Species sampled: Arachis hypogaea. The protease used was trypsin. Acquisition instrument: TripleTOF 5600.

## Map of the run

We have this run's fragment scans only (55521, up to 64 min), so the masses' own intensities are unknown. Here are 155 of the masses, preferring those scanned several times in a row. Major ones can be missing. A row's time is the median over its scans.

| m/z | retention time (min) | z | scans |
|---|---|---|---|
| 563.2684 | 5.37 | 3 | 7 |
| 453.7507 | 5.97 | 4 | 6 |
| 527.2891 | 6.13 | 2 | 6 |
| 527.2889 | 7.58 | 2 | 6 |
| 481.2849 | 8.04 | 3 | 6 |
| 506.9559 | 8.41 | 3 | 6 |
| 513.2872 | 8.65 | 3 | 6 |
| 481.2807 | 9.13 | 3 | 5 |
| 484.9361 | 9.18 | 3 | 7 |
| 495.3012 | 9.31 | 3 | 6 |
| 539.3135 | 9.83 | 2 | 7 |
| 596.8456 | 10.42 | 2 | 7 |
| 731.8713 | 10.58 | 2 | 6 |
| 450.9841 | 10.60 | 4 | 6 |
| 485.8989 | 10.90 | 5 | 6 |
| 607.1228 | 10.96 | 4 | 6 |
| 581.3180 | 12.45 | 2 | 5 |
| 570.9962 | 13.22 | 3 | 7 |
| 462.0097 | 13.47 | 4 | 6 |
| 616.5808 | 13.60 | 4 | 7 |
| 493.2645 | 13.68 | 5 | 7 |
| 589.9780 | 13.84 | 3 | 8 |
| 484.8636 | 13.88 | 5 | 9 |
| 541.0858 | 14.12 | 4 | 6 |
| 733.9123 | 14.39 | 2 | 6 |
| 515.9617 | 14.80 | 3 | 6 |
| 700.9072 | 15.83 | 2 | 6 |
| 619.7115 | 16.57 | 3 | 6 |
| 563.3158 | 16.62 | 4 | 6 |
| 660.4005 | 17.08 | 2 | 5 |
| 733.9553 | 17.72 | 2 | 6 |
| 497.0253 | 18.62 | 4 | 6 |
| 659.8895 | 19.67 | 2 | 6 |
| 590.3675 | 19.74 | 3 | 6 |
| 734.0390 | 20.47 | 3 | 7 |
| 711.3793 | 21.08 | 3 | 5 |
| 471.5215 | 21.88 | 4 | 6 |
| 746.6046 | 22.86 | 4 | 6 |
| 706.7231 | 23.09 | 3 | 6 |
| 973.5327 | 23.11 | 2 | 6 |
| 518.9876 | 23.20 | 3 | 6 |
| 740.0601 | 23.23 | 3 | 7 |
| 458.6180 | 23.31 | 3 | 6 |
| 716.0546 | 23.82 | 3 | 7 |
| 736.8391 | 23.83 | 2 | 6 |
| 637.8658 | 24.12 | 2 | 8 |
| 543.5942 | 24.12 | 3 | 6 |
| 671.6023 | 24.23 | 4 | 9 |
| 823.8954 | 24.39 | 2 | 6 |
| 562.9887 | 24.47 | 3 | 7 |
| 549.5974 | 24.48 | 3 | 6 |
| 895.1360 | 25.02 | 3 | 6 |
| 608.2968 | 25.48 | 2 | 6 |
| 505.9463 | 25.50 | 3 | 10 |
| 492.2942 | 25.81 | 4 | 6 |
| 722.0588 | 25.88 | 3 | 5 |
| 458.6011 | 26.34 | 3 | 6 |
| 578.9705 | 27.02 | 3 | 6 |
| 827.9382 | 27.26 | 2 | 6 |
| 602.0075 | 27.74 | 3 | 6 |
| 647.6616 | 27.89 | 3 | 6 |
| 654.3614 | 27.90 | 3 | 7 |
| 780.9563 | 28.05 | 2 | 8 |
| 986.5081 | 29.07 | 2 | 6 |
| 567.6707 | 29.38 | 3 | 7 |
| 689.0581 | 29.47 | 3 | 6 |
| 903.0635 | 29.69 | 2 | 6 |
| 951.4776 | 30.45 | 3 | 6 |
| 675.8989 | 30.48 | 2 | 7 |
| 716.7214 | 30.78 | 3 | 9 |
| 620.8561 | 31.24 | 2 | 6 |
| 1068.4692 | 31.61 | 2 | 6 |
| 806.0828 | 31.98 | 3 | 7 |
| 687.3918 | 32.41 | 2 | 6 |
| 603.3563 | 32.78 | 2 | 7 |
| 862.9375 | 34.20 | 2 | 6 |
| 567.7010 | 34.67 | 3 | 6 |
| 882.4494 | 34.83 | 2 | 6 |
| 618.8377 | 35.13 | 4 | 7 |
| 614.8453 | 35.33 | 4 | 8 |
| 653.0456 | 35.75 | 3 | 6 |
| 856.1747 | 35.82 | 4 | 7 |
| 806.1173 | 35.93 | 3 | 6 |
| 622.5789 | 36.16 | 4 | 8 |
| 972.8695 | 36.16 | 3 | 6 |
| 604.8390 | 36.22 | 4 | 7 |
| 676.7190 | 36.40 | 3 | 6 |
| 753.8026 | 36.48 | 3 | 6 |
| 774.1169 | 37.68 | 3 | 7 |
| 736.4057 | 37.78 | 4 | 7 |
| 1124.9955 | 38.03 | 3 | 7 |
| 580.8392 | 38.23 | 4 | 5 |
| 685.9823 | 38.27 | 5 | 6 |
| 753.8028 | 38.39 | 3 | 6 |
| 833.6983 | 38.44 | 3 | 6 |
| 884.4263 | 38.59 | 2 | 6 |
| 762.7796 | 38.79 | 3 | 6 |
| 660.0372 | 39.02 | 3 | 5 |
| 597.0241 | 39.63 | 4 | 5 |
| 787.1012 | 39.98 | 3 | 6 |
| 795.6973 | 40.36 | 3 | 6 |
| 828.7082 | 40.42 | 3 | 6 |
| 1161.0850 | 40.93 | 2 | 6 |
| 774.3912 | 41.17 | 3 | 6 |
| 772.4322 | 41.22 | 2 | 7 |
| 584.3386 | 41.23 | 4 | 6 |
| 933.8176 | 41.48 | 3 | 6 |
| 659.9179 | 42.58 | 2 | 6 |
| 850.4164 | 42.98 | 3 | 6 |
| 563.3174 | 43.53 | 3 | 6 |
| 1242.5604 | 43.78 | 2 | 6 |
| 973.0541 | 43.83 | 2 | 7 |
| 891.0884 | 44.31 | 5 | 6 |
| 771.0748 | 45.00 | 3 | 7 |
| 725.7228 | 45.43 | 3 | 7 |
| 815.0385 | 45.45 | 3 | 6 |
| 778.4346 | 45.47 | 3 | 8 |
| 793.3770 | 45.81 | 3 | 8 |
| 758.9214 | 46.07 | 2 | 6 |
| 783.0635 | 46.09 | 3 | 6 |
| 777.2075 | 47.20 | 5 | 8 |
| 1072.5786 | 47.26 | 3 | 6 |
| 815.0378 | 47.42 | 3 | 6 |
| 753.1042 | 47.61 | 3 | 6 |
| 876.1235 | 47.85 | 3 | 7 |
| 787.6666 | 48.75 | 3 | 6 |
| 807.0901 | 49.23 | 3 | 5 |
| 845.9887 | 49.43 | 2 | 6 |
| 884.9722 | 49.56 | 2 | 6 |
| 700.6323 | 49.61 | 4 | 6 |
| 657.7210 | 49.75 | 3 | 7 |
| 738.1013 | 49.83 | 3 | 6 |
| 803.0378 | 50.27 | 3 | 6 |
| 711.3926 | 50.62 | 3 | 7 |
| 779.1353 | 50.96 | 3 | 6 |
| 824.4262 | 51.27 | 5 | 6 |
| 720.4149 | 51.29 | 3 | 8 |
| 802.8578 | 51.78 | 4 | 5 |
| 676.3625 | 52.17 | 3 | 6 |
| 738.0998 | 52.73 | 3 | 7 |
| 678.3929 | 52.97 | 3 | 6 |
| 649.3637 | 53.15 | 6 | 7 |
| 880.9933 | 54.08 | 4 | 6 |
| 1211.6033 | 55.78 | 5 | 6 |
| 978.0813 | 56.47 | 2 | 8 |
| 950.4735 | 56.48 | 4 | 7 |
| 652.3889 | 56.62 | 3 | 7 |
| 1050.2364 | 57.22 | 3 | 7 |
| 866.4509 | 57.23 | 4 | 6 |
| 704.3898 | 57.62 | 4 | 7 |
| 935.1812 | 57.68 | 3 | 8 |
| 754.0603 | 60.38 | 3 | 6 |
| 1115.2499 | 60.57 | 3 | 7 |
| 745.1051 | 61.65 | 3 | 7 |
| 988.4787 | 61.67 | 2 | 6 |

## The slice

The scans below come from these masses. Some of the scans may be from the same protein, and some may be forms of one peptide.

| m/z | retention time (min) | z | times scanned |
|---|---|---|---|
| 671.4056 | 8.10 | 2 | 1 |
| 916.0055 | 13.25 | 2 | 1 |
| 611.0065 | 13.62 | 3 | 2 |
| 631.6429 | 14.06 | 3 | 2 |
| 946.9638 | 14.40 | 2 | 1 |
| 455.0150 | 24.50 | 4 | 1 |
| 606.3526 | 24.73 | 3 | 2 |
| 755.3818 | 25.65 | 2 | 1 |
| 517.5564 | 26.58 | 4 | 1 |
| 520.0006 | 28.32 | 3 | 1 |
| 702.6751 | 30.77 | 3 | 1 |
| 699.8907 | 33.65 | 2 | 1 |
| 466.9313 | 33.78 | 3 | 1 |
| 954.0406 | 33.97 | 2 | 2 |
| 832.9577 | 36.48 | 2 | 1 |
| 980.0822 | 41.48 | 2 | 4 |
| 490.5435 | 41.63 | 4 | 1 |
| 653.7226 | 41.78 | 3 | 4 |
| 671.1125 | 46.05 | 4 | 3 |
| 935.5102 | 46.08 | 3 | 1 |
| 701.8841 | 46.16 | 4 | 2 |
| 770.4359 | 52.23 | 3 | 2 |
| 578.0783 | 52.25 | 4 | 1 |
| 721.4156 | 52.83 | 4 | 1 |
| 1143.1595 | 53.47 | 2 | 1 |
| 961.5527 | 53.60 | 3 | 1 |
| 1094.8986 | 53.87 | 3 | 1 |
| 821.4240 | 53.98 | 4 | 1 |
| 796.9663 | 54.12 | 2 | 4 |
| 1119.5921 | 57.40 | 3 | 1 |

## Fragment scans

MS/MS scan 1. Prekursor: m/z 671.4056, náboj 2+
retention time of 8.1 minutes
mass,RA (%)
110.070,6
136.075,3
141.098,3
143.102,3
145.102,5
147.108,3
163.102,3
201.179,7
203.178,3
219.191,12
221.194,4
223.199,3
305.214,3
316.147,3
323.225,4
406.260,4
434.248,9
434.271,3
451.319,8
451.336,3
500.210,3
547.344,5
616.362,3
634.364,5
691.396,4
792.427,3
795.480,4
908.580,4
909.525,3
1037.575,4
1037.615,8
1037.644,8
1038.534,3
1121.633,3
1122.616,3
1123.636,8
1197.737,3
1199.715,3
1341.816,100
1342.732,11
Matched peaks:
451.319 y1
795.480 y5
908.580 y6
434.248 b1
547.344 b2
634.364 b3
691.396 b4
792.427 b5
616.362 b3-H2O
406.260 a1
1341.816 precursor
305.214 intact tag
Top candidate: [iTRAQ8plex]-ELSGTVK[iTRAQ8plex] 0.90
From: 60S ribosomal protein L12 (Ahy_A03g016877, A0A445E4L8)

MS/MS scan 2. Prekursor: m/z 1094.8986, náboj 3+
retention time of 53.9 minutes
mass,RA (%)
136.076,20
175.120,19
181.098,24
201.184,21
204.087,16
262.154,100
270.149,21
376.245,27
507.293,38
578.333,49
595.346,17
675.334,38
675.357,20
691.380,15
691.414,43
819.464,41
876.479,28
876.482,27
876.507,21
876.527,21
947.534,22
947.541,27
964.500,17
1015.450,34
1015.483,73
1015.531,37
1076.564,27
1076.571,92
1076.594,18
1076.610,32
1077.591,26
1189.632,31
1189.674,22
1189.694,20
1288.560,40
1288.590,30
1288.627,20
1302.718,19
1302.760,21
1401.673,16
Matched peaks:
175.120 y1
262.154 y2
675.334 y6
1015.483 y9
1288.590 y12
1401.673 y13
376.245 b1
507.293 b2
578.333 b3
691.414 b4
819.464 b5
876.482 b6
947.534 b7
1076.571 b8
1189.674 b9
1302.760 b10
270.149 int. PTA
136.076 Y immonium
Top candidate: [iTRAQ8plex]-AMALQGAEILFYPTAIGSEPQDQGLDSR 0.99
From: N-carbamoylputrescine amidase (Ahy_A02g006950, A0A445EBD9)

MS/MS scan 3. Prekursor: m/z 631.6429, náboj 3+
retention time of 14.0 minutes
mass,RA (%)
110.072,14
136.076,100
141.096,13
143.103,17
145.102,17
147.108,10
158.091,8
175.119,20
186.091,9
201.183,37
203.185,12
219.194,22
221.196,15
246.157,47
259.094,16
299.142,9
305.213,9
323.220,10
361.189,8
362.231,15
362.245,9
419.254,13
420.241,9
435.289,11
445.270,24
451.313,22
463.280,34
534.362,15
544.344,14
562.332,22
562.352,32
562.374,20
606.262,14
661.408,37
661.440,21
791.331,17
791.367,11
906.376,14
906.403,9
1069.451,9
Matched peaks:
175.119 y1
246.157 y2
361.189 y3
606.262 y5
791.331 y7
906.376 y8
1069.451 y9
362.231 b1
463.280 b2
562.352 b3
661.408 b4
158.091 y1-NH3
445.270 b2-H2O
544.344 b3-H2O
435.289 a2
534.362 a3
136.076 Y immonium
305.213 intact tag
Top candidate: [iTRAQ8plex]-GTVVYYDGQMNDAR 0.99
From: glycerol-3-phosphate dehydrogenase (Ahy_B09g098883, A0A444XT88)

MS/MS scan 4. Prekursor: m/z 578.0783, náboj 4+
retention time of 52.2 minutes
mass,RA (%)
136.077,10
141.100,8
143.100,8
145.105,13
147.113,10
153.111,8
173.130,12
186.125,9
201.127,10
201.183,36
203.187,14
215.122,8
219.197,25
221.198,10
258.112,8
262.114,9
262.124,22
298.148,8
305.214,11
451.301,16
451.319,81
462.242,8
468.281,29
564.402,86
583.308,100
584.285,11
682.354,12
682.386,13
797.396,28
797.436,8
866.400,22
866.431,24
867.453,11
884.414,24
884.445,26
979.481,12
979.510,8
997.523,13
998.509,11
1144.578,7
Matched peaks:
451.319 y1
564.402 y2
468.281 b1
583.308 b2
797.396 b4
884.445 b5
997.523 b6
1144.578 b7
866.431 b5-H2O
979.510 b6-H2O
136.077 Y immonium
305.214 intact tag
Top candidate: [iTRAQ8plex]-YDVDSIFNVTSSIIK[iTRAQ8plex] 0.99
From: Protein SIEVE ELEMENT OCCLUSION B (Ahy_A02g005455, A0A445E770)

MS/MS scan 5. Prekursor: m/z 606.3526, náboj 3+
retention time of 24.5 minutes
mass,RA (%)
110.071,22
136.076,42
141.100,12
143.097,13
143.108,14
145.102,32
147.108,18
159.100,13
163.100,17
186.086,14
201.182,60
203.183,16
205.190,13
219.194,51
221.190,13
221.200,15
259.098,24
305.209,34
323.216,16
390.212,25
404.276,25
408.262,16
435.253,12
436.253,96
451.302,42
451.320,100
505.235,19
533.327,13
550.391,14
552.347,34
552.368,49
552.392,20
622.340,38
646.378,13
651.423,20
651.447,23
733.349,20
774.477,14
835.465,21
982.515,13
Matched peaks:
451.320 y1
552.368 y2
651.423 y3
436.253 b1
646.378 b3
408.262 a1
Top candidate: [iTRAQ8plex]-MPLSFTGQVTK[iTRAQ8plex] 0.99
From: AIG1-type G domain-containing protein (Ahy_B02g059432, A0A445AGV1)
Probably co-isolated: [iTRAQ8plex]-TTDVNFVLDDGTGR (3+), giving y4 390.212, y5 505.235, y7 733.349, b6 982.515

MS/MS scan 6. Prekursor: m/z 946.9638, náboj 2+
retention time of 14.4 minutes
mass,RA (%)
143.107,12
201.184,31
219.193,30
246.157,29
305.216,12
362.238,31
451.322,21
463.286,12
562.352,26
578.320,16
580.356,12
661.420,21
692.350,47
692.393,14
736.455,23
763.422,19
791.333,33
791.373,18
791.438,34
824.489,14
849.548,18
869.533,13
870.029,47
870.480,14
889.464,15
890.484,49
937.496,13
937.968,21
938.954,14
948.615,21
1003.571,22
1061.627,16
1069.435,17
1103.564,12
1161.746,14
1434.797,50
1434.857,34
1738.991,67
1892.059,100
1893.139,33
Same neutral mass as scan 3, in a different charge state and at about the same time. The peaks in common include scan 3's b1, b2, b3, b4, y2, y7 and y9.
Matched peaks:
246.157 y2
791.333 y7
1069.435 y9
362.238 b1
463.286 b2
562.352 b3
661.420 b4
824.489 b5
937.968 precursor-H2O++
305.216 intact tag
Top candidate: [iTRAQ8plex]-GTVVYYDGQMNDAR 0.99
From: glycerol-3-phosphate dehydrogenase (Ahy_B09g098883, A0A444XT88)

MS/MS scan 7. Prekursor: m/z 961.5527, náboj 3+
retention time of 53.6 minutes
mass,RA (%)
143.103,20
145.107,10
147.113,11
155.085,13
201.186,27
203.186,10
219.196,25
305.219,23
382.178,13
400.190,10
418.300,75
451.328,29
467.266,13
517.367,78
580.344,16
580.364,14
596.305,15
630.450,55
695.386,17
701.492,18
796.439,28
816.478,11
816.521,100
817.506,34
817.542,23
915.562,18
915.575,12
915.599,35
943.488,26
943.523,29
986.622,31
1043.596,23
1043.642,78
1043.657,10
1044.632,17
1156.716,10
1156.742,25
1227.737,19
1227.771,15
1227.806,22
Matched peaks:
580.364 y2
695.386 y3
796.439 y4
943.488 y5
418.300 b1
517.367 b2
630.450 b3
701.492 b4
816.521 b5
915.575 b6
986.622 b7
1043.642 b8
1156.716 b9
1227.771 b10
Top candidate: [iTRAQ8plex]-LVIADVAGLAPGTGSLTVFTN[Deamidated]EK[iTRAQ8plex] 0.99
From: Aminomethyltransferase (Ahy_A04g021200, A0A445DJP1)

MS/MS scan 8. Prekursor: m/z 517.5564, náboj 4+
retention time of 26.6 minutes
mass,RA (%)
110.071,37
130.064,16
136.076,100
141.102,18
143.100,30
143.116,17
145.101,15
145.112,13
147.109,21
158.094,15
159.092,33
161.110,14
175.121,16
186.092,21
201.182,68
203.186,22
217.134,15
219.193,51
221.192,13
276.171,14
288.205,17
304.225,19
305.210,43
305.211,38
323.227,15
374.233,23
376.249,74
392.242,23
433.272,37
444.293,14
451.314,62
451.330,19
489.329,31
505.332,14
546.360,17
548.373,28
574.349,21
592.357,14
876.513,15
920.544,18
Matched peaks:
451.314 y1
392.242 b1
505.332 b2
592.357 b3
876.513 b6
574.349 b3-H2O
159.092 W immonium
305.211 intact tag
Top candidate: [iTRAQ8plex]-SLSVGQVVWAPSTK[iTRAQ8plex] 0.90
From: acylaminoacyl-peptidase (Ahy_B02g060597, A0A445AJ02)

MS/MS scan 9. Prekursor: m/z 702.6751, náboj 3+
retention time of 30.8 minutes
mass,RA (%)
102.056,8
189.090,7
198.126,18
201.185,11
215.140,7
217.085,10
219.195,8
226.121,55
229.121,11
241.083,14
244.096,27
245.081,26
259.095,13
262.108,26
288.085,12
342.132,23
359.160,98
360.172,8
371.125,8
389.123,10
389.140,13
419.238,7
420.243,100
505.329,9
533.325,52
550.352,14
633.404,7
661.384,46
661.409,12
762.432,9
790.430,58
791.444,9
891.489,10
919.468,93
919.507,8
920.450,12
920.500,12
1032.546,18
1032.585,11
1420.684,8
Matched peaks:
262.108 y2
359.160 y3
420.243 b1
533.325 b2
661.384 b3
790.430 b4
919.468 b5
1032.546 b6
1420.684 b10
244.096 y2-H2O
245.081 y2-NH3
342.132 y3-NH3
505.329 a2
633.404 a3
762.432 a4
189.090 int. TD-CO
198.126 int. PQ-CO
215.140 int. IT
217.085 int. TD
226.121 int. PQ
229.121 int. VE
241.083 int. EE-H2O
259.095 int. EE
288.085 int. DGD
102.056 E immonium
Top candidate: [iTRAQ8plex]-DLQEEITDGDVEVPQD 0.99
From: 60S ribosomal protein L12 (Ahy_A03g016877, A0A445E4L8)

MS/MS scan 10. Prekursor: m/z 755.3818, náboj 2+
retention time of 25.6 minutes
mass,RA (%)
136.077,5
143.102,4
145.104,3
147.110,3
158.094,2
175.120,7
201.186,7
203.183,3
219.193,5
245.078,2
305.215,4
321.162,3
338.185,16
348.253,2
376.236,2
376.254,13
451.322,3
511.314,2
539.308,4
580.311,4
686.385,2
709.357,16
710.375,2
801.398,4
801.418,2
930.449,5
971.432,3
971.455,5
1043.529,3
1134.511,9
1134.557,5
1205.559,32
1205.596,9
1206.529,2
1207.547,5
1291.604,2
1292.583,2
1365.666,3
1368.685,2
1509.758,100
Matched peaks:
175.120 y1
338.185 y2
580.311 y4
709.357 y5
971.455 y7
1134.511 y8
376.254 b1
539.308 b2
686.385 b3
801.418 b4
930.449 b5
1043.529 b6
158.094 y1-NH3
321.162 y2-NH3
348.253 a1
511.314 a2
1509.758 precursor
136.077 Y immonium
305.215 intact tag
Top candidate: [iTRAQ8plex]-AYFDELEYR 0.99
From: AIG1-type G domain-containing protein (Ahy_B02g059432, A0A445AGV1)

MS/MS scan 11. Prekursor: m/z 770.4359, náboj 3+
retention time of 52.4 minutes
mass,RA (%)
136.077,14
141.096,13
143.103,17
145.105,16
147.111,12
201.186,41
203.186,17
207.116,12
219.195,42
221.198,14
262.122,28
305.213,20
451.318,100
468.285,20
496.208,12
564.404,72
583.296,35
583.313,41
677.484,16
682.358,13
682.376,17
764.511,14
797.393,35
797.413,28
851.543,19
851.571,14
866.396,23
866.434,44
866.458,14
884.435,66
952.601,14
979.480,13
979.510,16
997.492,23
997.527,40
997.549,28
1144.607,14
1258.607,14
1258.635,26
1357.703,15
Same neutral mass as scan 4, in a different charge state and at about the same time. Shared peaks include that scan's b1, b2, b4, b5, b6, y1 and y2.
Matched peaks:
451.318 y1
564.404 y2
677.484 y3
764.511 y4
851.543 y5
952.601 y6
468.285 b1
583.296 b2
682.376 b3
797.393 b4
884.435 b5
997.527 b6
1258.635 b8
1357.703 b9
866.434 b5-H2O
979.510 b6-H2O
136.077 Y immonium
305.213 intact tag
Top candidate: [iTRAQ8plex]-YDVDSIFNVTSSIIK[iTRAQ8plex] 0.99
From: Protein SIEVE ELEMENT OCCLUSION B (Ahy_A02g005455, A0A445E770)

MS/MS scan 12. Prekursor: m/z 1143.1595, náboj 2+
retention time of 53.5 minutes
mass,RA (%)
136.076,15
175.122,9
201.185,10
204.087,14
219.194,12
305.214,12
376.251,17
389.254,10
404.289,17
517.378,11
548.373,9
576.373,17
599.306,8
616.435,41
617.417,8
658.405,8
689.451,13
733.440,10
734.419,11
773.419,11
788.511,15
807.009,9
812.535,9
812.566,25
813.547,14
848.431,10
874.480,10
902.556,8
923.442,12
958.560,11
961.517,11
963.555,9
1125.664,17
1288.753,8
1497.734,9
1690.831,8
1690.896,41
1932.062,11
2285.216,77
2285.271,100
Matched peaks:
175.122 y1
773.419 y6
376.251 b1
576.373 b3
689.451 b4
788.511 b5
902.556 b6
548.373 a3
305.214 intact tag
Top candidate: [iTRAQ8plex]-ASLLVNPLALTDDQILER 0.90
From: Protein SIEVE ELEMENT OCCLUSION B (Ahy_A02g005455, A0A445E770)

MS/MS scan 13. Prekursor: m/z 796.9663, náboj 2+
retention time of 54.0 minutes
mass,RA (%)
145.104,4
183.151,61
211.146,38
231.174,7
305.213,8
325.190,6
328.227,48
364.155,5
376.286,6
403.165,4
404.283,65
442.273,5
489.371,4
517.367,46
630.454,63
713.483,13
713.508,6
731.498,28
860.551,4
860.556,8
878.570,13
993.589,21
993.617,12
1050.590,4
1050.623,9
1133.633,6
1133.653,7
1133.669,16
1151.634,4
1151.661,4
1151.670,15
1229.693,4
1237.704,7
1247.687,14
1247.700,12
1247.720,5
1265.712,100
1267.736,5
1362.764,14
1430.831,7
Matched peaks:
231.174 y2
328.227 y3
442.273 y4
404.283 b1
517.367 b2
630.454 b3
731.498 b4
878.570 b5
993.589 b6
1050.623 b7
1151.661 b8
1265.712 b9
1362.764 b10
713.483 b4-H2O
860.556 b5-H2O
1133.653 b8-H2O
1247.700 b9-H2O
376.286 a1
489.371 a2
183.151 int. PI-CO
211.146 int. PI
325.190 int. NPI
364.155 int. TFD
305.213 intact tag
Top candidate: [iTRAQ8plex]-VLLTFDGTNPIV 0.99
From: N-carbamoylputrescine amidase (Ahy_A02g006950, A0A445EBD9)

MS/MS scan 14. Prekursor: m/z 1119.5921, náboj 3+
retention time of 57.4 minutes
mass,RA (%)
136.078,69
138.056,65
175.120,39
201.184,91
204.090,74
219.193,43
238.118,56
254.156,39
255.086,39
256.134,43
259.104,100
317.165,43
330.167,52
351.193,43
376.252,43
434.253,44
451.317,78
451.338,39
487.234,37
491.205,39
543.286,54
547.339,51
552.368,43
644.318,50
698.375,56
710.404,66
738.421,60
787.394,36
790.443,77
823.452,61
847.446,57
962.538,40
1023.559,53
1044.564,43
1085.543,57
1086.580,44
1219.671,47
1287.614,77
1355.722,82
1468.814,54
Matched peaks:
451.317 y1
552.368 y2
738.421 y4
1023.559 y7
1219.671 y9
823.452 b4
1085.543 b6
1287.614 b8
136.078 Y immonium
Top candidate: [iTRAQ8plex]-YNQLFDMAYAENFILPVGEVGETK[iTRAQ8plex] 0.90
From: AAA+ ATPase domain-containing protein (Ahy_A07g036644, A0A445CGP0)

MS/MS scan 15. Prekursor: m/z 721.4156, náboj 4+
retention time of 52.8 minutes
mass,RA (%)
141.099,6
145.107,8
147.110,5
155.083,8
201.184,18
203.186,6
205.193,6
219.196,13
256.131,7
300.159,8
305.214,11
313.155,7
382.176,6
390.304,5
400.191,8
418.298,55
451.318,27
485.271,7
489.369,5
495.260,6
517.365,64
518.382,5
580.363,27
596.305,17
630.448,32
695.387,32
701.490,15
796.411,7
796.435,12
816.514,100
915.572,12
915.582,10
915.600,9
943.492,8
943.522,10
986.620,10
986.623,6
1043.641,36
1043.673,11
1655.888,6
The same neutral mass as scan 7, at another charge. The peaks in common include scan 7's b4, b5, b6, b7, b8, y2, y3 and y4.
Matched peaks:
451.318 y1
580.363 y2
695.387 y3
796.435 y4
1655.888 y13
418.298 b1
517.365 b2
630.448 b3
701.490 b4
816.514 b5
915.582 b6
986.620 b7
1043.641 b8
390.304 a1
489.369 a2
155.083 int. PG
256.131 int. PGT
305.214 intact tag
Top candidate: [iTRAQ8plex]-LVIADVAGLAPGTGSLTVFTN[Deamidated]EK[iTRAQ8plex] 0.99
From: Aminomethyltransferase (Ahy_A04g021200, A0A445DJP1)

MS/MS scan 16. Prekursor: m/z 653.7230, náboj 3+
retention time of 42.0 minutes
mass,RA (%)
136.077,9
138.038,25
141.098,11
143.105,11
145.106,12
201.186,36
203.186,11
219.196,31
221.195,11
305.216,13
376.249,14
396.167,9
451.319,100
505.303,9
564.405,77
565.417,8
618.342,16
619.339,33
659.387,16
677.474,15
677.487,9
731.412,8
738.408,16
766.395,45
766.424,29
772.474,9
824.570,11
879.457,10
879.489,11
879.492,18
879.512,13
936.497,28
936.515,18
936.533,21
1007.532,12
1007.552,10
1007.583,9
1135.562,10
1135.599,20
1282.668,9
Matched peaks:
451.319 y1
564.405 y2
677.487 y3
824.570 y4
376.249 b1
619.339 b4
766.395 b5
879.489 b6
936.515 b7
1007.552 b8
1135.599 b9
1282.668 b10
738.408 a5
305.216 intact tag
Top candidate: [iTRAQ8plex]-AEGGFLGAQFILK[iTRAQ8plex] 0.99
From: Aminomethyltransferase (Ahy_A04g021200, A0A445DJP1)

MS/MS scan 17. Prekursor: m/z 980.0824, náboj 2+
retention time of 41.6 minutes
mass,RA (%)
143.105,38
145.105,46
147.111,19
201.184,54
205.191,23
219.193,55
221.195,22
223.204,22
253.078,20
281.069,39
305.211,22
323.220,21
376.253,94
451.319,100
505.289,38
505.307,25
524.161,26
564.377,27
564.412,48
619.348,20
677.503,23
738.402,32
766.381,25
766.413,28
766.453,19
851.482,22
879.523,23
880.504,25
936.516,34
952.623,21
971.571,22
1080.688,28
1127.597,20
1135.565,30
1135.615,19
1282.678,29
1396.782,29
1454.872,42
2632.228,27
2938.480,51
Same neutral mass as scan 16, in a different charge state and at about the same time. Shared peaks include scan 16's b4, b5, b7, b9, b10, y1, y2 and y3.
Matched peaks:
451.319 y1
564.412 y2
677.503 y3
952.623 y5
1080.688 y7
1454.872 y11
376.253 b1
505.289 b2
619.348 b4
766.413 b5
936.516 b7
1135.615 b9
1282.678 b10
971.571 precursor-NH3++
Top candidate: [iTRAQ8plex]-AEGGFLGAQFILK[iTRAQ8plex] 0.99
From: Aminomethyltransferase (Ahy_A04g021200, A0A445DJP1)

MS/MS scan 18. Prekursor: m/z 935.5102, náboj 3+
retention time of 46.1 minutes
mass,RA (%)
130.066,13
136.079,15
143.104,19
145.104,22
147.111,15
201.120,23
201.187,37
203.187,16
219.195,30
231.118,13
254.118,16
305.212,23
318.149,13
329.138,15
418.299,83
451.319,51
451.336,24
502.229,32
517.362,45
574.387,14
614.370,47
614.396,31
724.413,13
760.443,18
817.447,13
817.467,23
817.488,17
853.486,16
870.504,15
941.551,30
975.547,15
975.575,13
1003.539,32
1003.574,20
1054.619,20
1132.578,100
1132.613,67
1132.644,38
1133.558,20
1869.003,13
Matched peaks:
451.319 y1
614.370 y2
870.504 y4
941.551 y5
1054.619 y6
418.299 b1
517.362 b2
574.387 b3
760.443 b5
817.467 b6
1003.539 b7
1132.578 b8
853.486 y4-NH3
975.547 a7
305.212 intact tag
Top candidate: [iTRAQ8plex]-IVGGEGWEPSSFTVLAQQYK[iTRAQ8plex] 0.99
From: glycerol-3-phosphate dehydrogenase (Ahy_B09g098883, A0A444XT88)

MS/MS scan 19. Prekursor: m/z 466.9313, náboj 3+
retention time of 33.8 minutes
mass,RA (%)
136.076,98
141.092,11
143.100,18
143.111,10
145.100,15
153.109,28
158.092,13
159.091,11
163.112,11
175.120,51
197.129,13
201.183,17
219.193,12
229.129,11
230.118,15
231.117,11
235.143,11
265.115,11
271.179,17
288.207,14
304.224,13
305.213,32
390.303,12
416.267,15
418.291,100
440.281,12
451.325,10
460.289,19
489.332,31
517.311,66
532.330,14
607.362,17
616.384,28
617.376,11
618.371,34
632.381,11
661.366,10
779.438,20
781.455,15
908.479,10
Matched peaks:
175.120 y1
460.289 y4
607.362 y5
418.291 b1
532.330 b2
158.092 y1-NH3
229.129 y2-NH3
390.303 a1
305.213 intact tag
Top candidate: [iTRAQ8plex]-INEMFTIAR 0.98
From: AAA+ ATPase domain-containing protein (Ahy_A07g036644, A0A445CGP0)

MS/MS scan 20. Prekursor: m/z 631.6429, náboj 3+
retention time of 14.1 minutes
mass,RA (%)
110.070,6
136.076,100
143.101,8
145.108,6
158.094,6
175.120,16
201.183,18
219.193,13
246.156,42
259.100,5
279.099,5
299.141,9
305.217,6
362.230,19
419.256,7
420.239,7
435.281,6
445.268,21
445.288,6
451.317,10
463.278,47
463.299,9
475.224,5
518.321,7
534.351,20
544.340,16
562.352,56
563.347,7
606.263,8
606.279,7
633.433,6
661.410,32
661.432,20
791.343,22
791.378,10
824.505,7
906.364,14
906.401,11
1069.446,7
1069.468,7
The same precursor as scan 3 and at about the same time. Shared peaks include scan 3's b3, b4, y1, y2, y5, y7, y8 and y9.
Matched peaks:
175.120 y1
246.156 y2
475.224 y4
606.263 y5
791.343 y7
906.364 y8
1069.446 y9
362.230 b1
463.278 b2
562.352 b3
661.410 b4
158.094 y1-NH3
445.268 b2-H2O
544.340 b3-H2O
435.281 a2
534.351 a3
279.099 int. YD
136.076 Y immonium
Top candidate: [iTRAQ8plex]-GTVVYYDGQMNDAR 0.99
From: glycerol-3-phosphate dehydrogenase (Ahy_B09g098883, A0A444XT88)

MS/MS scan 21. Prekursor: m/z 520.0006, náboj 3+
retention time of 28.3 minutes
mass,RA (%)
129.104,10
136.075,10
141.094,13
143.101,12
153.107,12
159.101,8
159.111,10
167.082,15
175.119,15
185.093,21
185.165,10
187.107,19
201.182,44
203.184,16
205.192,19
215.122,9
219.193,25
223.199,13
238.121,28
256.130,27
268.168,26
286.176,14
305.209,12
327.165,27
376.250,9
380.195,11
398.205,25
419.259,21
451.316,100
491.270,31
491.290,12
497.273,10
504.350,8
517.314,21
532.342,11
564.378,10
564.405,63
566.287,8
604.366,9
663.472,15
Matched peaks:
451.316 y1
564.405 y2
663.472 y3
187.107 b2
286.176 b3
268.168 b3-H2O
159.111 a2
238.121 int. PSA-H2O
256.130 int. PSA
327.165 int. PSAA
398.205 int. PSAAA
Top candidate: VSVVPSAAALVIK[iTRAQ8plex] 0.75
From: 60S ribosomal protein L12 (Ahy_A03g016877, A0A445E4L8), if the peptide is right

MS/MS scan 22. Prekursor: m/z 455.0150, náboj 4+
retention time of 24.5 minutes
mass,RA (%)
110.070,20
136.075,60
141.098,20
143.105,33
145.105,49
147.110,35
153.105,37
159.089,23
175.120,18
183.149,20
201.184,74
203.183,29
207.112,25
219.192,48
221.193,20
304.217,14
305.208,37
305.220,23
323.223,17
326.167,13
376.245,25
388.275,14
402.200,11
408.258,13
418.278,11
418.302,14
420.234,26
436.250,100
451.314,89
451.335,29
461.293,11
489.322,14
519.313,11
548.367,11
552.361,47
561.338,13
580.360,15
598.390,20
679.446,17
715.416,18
Same neutral mass as scan 5, at another charge and at about the same time. The peaks in common include that scan's b1, y1 and y2.
Matched peaks:
451.314 y1
552.361 y2
436.250 b1
715.416 b4-H2O
408.258 a1
Top candidate: [iTRAQ8plex]-MPLSFTGQVTK[iTRAQ8plex] 0.90
From: AIG1-type G domain-containing protein (Ahy_B02g059432, A0A445AGV1)

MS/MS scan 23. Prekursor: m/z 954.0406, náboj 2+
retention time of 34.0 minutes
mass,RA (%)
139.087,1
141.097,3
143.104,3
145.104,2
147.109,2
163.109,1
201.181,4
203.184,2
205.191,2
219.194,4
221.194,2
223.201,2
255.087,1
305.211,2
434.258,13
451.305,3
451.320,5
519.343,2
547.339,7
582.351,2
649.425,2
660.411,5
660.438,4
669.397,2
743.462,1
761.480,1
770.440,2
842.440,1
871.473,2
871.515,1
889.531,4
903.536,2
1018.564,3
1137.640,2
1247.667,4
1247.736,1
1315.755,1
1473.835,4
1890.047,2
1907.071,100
Matched peaks:
451.320 y1
582.351 y2
669.397 y3
770.440 y4
871.473 y5
1018.564 y6
1247.667 y8
1473.835 y10
434.258 b1
547.339 b2
660.411 b3
761.480 b4
889.531 b5
1137.640 b7
743.462 b4-H2O
871.515 b5-H2O
519.343 a2
1907.071 precursor
305.211 intact tag
Top candidate: [iTRAQ8plex]-ELITQFTTSMK[iTRAQ8plex] 0.99
From: Alpha-mannosidase (Ahy_A06g029472, A0A445CTG4)

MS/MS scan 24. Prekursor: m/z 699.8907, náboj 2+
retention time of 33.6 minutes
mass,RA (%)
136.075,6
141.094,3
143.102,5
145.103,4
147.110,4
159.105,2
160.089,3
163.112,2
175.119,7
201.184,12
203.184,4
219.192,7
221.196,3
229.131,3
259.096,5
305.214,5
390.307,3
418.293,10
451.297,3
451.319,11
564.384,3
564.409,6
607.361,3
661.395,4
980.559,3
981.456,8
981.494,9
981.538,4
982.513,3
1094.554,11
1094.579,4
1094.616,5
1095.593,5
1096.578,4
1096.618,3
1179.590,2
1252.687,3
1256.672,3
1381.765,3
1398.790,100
Same neutral mass as scan 19, at another charge and at about the same time. Recurring here: scan 19's b1, y1 and y5.
Matched peaks:
175.119 y1
607.361 y5
981.494 y8
418.293 b1
661.395 b3
229.131 y2-NH3
390.307 a1
1398.790 precursor
305.214 intact tag
Top candidate: [iTRAQ8plex]-INEMFTIAR 0.90
From: AAA+ ATPase domain-containing protein (Ahy_A07g036644, A0A445CGP0)

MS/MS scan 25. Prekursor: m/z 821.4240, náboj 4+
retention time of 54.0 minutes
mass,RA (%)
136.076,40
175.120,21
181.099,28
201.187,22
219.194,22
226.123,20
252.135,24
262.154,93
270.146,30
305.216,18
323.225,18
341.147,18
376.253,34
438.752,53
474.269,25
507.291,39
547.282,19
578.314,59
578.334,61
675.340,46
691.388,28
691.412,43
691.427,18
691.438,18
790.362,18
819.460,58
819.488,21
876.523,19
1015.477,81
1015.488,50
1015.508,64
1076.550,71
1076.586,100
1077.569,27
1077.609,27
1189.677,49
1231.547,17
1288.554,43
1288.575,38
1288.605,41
Same neutral mass as scan 2, in a different charge state and at about the same time. The peaks in common include scan 2's b5, b8, b9, y1, y2, y6, y9 and y12.
Matched peaks:
175.120 y1
262.154 y2
547.282 y5
675.340 y6
790.362 y7
1015.477 y9
1231.547 y11
1288.575 y12
376.253 b1
507.291 b2
578.334 b3
691.412 b4
819.460 b5
1076.586 b8
1189.677 b9
252.135 int. PTA-H2O
270.146 int. PTA
341.147 int. PQD
136.076 Y immonium
Top candidate: [iTRAQ8plex]-AMALQGAEILFYPTAIGSEPQDQGLDSR 0.99
From: N-carbamoylputrescine amidase (Ahy_A02g006950, A0A445EBD9)

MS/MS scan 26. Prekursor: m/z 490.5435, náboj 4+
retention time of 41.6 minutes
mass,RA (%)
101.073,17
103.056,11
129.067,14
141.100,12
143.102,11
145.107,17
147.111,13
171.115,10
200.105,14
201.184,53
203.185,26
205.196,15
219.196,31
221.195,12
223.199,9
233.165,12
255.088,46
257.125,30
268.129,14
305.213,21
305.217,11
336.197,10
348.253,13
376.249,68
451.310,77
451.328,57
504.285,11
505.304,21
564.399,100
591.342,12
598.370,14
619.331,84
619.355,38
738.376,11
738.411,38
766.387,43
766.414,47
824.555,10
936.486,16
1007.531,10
The same neutral mass as scan 16, in a different charge state and at about the same time. The peaks in common include scan 16's b1, b4, b8, y1, y2 and y4.
Matched peaks:
451.310 y1
564.399 y2
824.555 y4
376.249 b1
619.331 b4
766.414 b5
936.486 b7
1007.531 b8
348.253 a1
257.125 int. GAQ
305.213 intact tag
Top candidate: [iTRAQ8plex]-AEGGFLGAQFILK[iTRAQ8plex] 0.99
From: Aminomethyltransferase (Ahy_A04g021200, A0A445DJP1)

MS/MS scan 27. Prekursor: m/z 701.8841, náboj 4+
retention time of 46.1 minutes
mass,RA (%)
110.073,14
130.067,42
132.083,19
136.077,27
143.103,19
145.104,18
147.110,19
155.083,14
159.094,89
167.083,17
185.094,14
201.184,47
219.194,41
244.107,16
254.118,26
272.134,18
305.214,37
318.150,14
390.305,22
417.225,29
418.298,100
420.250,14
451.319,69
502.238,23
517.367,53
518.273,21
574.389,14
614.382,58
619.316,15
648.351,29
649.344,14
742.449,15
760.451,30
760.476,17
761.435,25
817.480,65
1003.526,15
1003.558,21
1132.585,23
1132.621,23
The same neutral mass as scan 18, at another charge and at about the same time. Shared peaks include that scan's b2, b3, b5, b6, b7, b8, y1 and y2.
Matched peaks:
451.319 y1
614.382 y2
742.449 y3
418.298 b1
517.367 b2
574.389 b3
760.451 b5
817.480 b6
1003.558 b7
1132.585 b8
390.305 a1
167.083 int. PS-H2O
185.094 int. PS
136.077 Y immonium
159.094 W immonium
305.214 intact tag
Top candidate: [iTRAQ8plex]-IVGGEGWEPSSFTVLAQQYK[iTRAQ8plex] 0.99
From: glycerol-3-phosphate dehydrogenase (Ahy_B09g098883, A0A444XT88)

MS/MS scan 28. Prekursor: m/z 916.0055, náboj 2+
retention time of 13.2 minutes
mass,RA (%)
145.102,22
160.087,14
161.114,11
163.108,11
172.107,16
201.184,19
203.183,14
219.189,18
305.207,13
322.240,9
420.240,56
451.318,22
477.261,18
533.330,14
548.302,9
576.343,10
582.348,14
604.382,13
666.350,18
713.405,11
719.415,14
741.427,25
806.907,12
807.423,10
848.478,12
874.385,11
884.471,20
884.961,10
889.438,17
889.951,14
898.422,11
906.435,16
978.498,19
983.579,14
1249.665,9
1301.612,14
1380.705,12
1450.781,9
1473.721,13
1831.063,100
Matched peaks:
451.318 y1
582.348 y2
719.415 y3
848.478 y4
420.240 b1
533.330 b2
741.427 b4
1249.665 b8
1380.705 b9
Top candidate: [iTRAQ8plex]-DLAHIEEHMK[iTRAQ8plex] 0.99
From: Aminomethyltransferase (Ahy_A04g021200, A0A445DJP1)

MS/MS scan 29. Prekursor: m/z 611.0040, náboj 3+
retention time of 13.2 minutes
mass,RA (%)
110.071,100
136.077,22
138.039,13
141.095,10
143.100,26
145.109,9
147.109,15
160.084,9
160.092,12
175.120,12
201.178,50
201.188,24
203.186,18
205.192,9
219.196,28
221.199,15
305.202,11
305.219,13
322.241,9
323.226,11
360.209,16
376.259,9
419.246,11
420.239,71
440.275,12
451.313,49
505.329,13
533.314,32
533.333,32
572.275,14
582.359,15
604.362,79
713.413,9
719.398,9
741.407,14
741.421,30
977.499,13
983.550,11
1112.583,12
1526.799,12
The same neutral mass as scan 28, in a different charge state and at about the same time. The peaks in common include scan 28's b1, b2, b4, y1 and y2.
Matched peaks:
451.313 y1
582.359 y2
360.209 y3++
977.499 y5
420.239 b1
533.333 b2
604.362 b3
741.421 b4
983.550 b6
1112.583 b7
505.329 a2
110.071 H immonium
Top candidate: [iTRAQ8plex]-DLAHIEEHMK[iTRAQ8plex] 0.99
From: Aminomethyltransferase (Ahy_A04g021200, A0A445DJP1)

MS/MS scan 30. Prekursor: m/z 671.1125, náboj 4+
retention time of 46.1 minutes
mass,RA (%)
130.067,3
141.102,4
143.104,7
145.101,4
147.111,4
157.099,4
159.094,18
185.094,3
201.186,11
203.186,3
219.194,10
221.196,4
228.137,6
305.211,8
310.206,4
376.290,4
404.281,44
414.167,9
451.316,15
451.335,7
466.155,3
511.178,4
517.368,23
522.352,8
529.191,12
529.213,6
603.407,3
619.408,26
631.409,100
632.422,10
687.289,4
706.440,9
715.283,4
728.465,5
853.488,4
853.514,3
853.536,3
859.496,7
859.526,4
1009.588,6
Matched peaks:
451.316 y1
522.352 y2
619.408 y3
310.206 y3++
706.440 y4
853.514 y5
1009.588 y7
404.281 b1
517.368 b2
631.409 b3
728.465 b4
859.496 b5
376.290 a1
603.407 a3
529.191 int. PSNDD
159.094 W immonium
305.211 intact tag
Top candidate: [iTRAQ8plex]-VLNPMPSNDDWVGVFSPAK[iTRAQ8plex] 0.99
From: Purple acid phosphatase (Ahy_A08g041228, A0A445C231)

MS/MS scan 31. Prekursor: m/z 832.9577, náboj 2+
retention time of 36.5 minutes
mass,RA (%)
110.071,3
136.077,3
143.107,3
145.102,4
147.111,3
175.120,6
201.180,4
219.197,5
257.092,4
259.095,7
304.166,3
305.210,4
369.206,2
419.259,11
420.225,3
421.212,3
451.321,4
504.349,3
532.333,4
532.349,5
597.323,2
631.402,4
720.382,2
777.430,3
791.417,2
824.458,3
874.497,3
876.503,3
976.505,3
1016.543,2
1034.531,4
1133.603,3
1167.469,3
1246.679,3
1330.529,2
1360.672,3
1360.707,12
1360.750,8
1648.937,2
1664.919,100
Matched peaks:
175.120 y1
720.382 y6
791.417 y7
1034.531 y9
1133.603 y10
1246.679 y11
419.259 b1
532.333 b2
631.402 b3
874.497 b5
504.349 a2
824.458 precursor-NH3++
1664.919 precursor
Top candidate: [iTRAQ8plex]-NLVNEAAIMMVR 0.99
From: AAA+ ATPase domain-containing protein (Ahy_A07g036644, A0A445CGP0)

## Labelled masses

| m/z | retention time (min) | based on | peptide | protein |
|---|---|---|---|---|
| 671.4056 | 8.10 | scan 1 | [iTRAQ8plex]-ELSGTVK[iTRAQ8plex] | 60S ribosomal protein L12 (A0A445E4L8) |
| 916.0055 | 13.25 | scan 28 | [iTRAQ8plex]-DLAHIEEHMK[iTRAQ8plex] | Aminomethyltransferase (A0A445DJP1) |
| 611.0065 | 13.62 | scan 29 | [iTRAQ8plex]-DLAHIEEHMK[iTRAQ8plex] | Aminomethyltransferase (A0A445DJP1) |
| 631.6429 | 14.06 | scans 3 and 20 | [iTRAQ8plex]-GTVVYYDGQMNDAR | glycerol-3-phosphate dehydrogenase (A0A444XT88) |
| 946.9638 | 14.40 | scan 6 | [iTRAQ8plex]-GTVVYYDGQMNDAR | glycerol-3-phosphate dehydrogenase (A0A444XT88) |
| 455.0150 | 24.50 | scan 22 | [iTRAQ8plex]-MPLSFTGQVTK[iTRAQ8plex] | AIG1-type G domain-containing protein (A0A445AGV1) |
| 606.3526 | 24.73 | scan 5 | [iTRAQ8plex]-MPLSFTGQVTK[iTRAQ8plex] | AIG1-type G domain-containing protein (A0A445AGV1) |
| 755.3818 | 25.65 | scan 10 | [iTRAQ8plex]-AYFDELEYR | AIG1-type G domain-containing protein (A0A445AGV1) |
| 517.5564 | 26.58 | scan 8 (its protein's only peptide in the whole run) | [iTRAQ8plex]-SLSVGQVVWAPSTK[iTRAQ8plex] | acylaminoacyl-peptidase (A0A445AJ02) (rests on one peptide) |
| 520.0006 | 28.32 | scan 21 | VSVVPSAAALVIK[iTRAQ8plex] (uncertain) | 60S ribosomal protein L12 (A0A445E4L8), if the peptide is right |
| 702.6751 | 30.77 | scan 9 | [iTRAQ8plex]-DLQEEITDGDVEVPQD | 60S ribosomal protein L12 (A0A445E4L8) |
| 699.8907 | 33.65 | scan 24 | [iTRAQ8plex]-INEMFTIAR | AAA+ ATPase domain-containing protein (A0A445CGP0) |
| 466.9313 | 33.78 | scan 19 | [iTRAQ8plex]-INEMFTIAR | AAA+ ATPase domain-containing protein (A0A445CGP0) |
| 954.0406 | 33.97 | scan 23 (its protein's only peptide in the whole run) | [iTRAQ8plex]-ELITQFTTSMK[iTRAQ8plex] | Alpha-mannosidase (A0A445CTG4) (rests on one peptide) |
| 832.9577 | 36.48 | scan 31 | [iTRAQ8plex]-NLVNEAAIMMVR | AAA+ ATPase domain-containing protein (A0A445CGP0) |
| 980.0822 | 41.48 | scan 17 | [iTRAQ8plex]-AEGGFLGAQFILK[iTRAQ8plex] | Aminomethyltransferase (A0A445DJP1) |
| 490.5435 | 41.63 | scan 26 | [iTRAQ8plex]-AEGGFLGAQFILK[iTRAQ8plex] | Aminomethyltransferase (A0A445DJP1) |
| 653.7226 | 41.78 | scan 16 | [iTRAQ8plex]-AEGGFLGAQFILK[iTRAQ8plex] | Aminomethyltransferase (A0A445DJP1) |
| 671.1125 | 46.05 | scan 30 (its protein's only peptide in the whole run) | [iTRAQ8plex]-VLNPMPSNDDWVGVFSPAK[iTRAQ8plex] | Purple acid phosphatase (A0A445C231) (rests on one peptide) |
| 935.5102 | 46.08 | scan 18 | [iTRAQ8plex]-IVGGEGWEPSSFTVLAQQYK[iTRAQ8plex] | glycerol-3-phosphate dehydrogenase (A0A444XT88) |
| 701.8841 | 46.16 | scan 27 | [iTRAQ8plex]-IVGGEGWEPSSFTVLAQQYK[iTRAQ8plex] | glycerol-3-phosphate dehydrogenase (A0A444XT88) |
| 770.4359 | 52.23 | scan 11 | [iTRAQ8plex]-YDVDSIFNVTSSIIK[iTRAQ8plex] | Protein SIEVE ELEMENT OCCLUSION B (A0A445E770) |
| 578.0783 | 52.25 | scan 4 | [iTRAQ8plex]-YDVDSIFNVTSSIIK[iTRAQ8plex] | Protein SIEVE ELEMENT OCCLUSION B (A0A445E770) |
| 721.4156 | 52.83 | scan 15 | [iTRAQ8plex]-LVIADVAGLAPGTGSLTVFTN[Deamidated]EK[iTRAQ8plex] | Aminomethyltransferase (A0A445DJP1) |
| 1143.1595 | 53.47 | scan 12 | [iTRAQ8plex]-ASLLVNPLALTDDQILER | Protein SIEVE ELEMENT OCCLUSION B (A0A445E770) |
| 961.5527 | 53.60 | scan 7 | [iTRAQ8plex]-LVIADVAGLAPGTGSLTVFTN[Deamidated]EK[iTRAQ8plex] | Aminomethyltransferase (A0A445DJP1) |
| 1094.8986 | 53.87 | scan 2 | [iTRAQ8plex]-AMALQGAEILFYPTAIGSEPQDQGLDSR | N-carbamoylputrescine amidase (A0A445EBD9) |
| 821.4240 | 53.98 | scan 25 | [iTRAQ8plex]-AMALQGAEILFYPTAIGSEPQDQGLDSR | N-carbamoylputrescine amidase (A0A445EBD9) |
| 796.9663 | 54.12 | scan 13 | [iTRAQ8plex]-VLLTFDGTNPIV | N-carbamoylputrescine amidase (A0A445EBD9) |
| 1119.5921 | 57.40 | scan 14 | [iTRAQ8plex]-YNQLFDMAYAENFILPVGEVGETK[iTRAQ8plex] | AAA+ ATPase domain-containing protein (A0A445CGP0) |

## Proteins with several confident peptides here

- Scans 1 and 9: 2 peptides of 60S ribosomal protein L12 (Ahy_A03g016877, A0A445E4L8). These scans cover residues 125-131 and 151-166 of its 166 residues. Scan 21 may belong here too.
- Scans 2, 13 and 25: 2 peptides of N-carbamoylputrescine amidase (Ahy_A02g006950, A0A445EBD9). These scans cover residues 345-372 and 466-477 of its 477 residues.
- Scans 3, 6, 18, 20 and 27: 2 peptides of glycerol-3-phosphate dehydrogenase (Ahy_B09g098883, A0A444XT88). These scans cover residues 360-373 and 610-629 of its 767 residues.
- Scans 4, 11 and 12: 2 peptides of Protein SIEVE ELEMENT OCCLUSION B (Ahy_A02g005455, A0A445E770). These scans cover residues 18-35 and 47-61 of its 696 residues.
- Scans 5, 10 and 22: 2 peptides of AIG1-type G domain-containing protein (Ahy_B02g059432, A0A445AGV1). These scans cover residues 864-872 and 982-992 of its 1192 residues.
- Scans 7, 15, 16, 17, 26, 28 and 29: 3 peptides of Aminomethyltransferase (Ahy_A04g021200, A0A445DJP1). These scans cover residues 103-125, 154-163 and 302-314 of its 407 residues.
- Scans 14, 19, 24 and 31: 3 peptides of AAA+ ATPase domain-containing protein (Ahy_A07g036644, A0A445CGP0). These scans cover residues 466-489, 573-581 and 708-719 of its 1008 residues.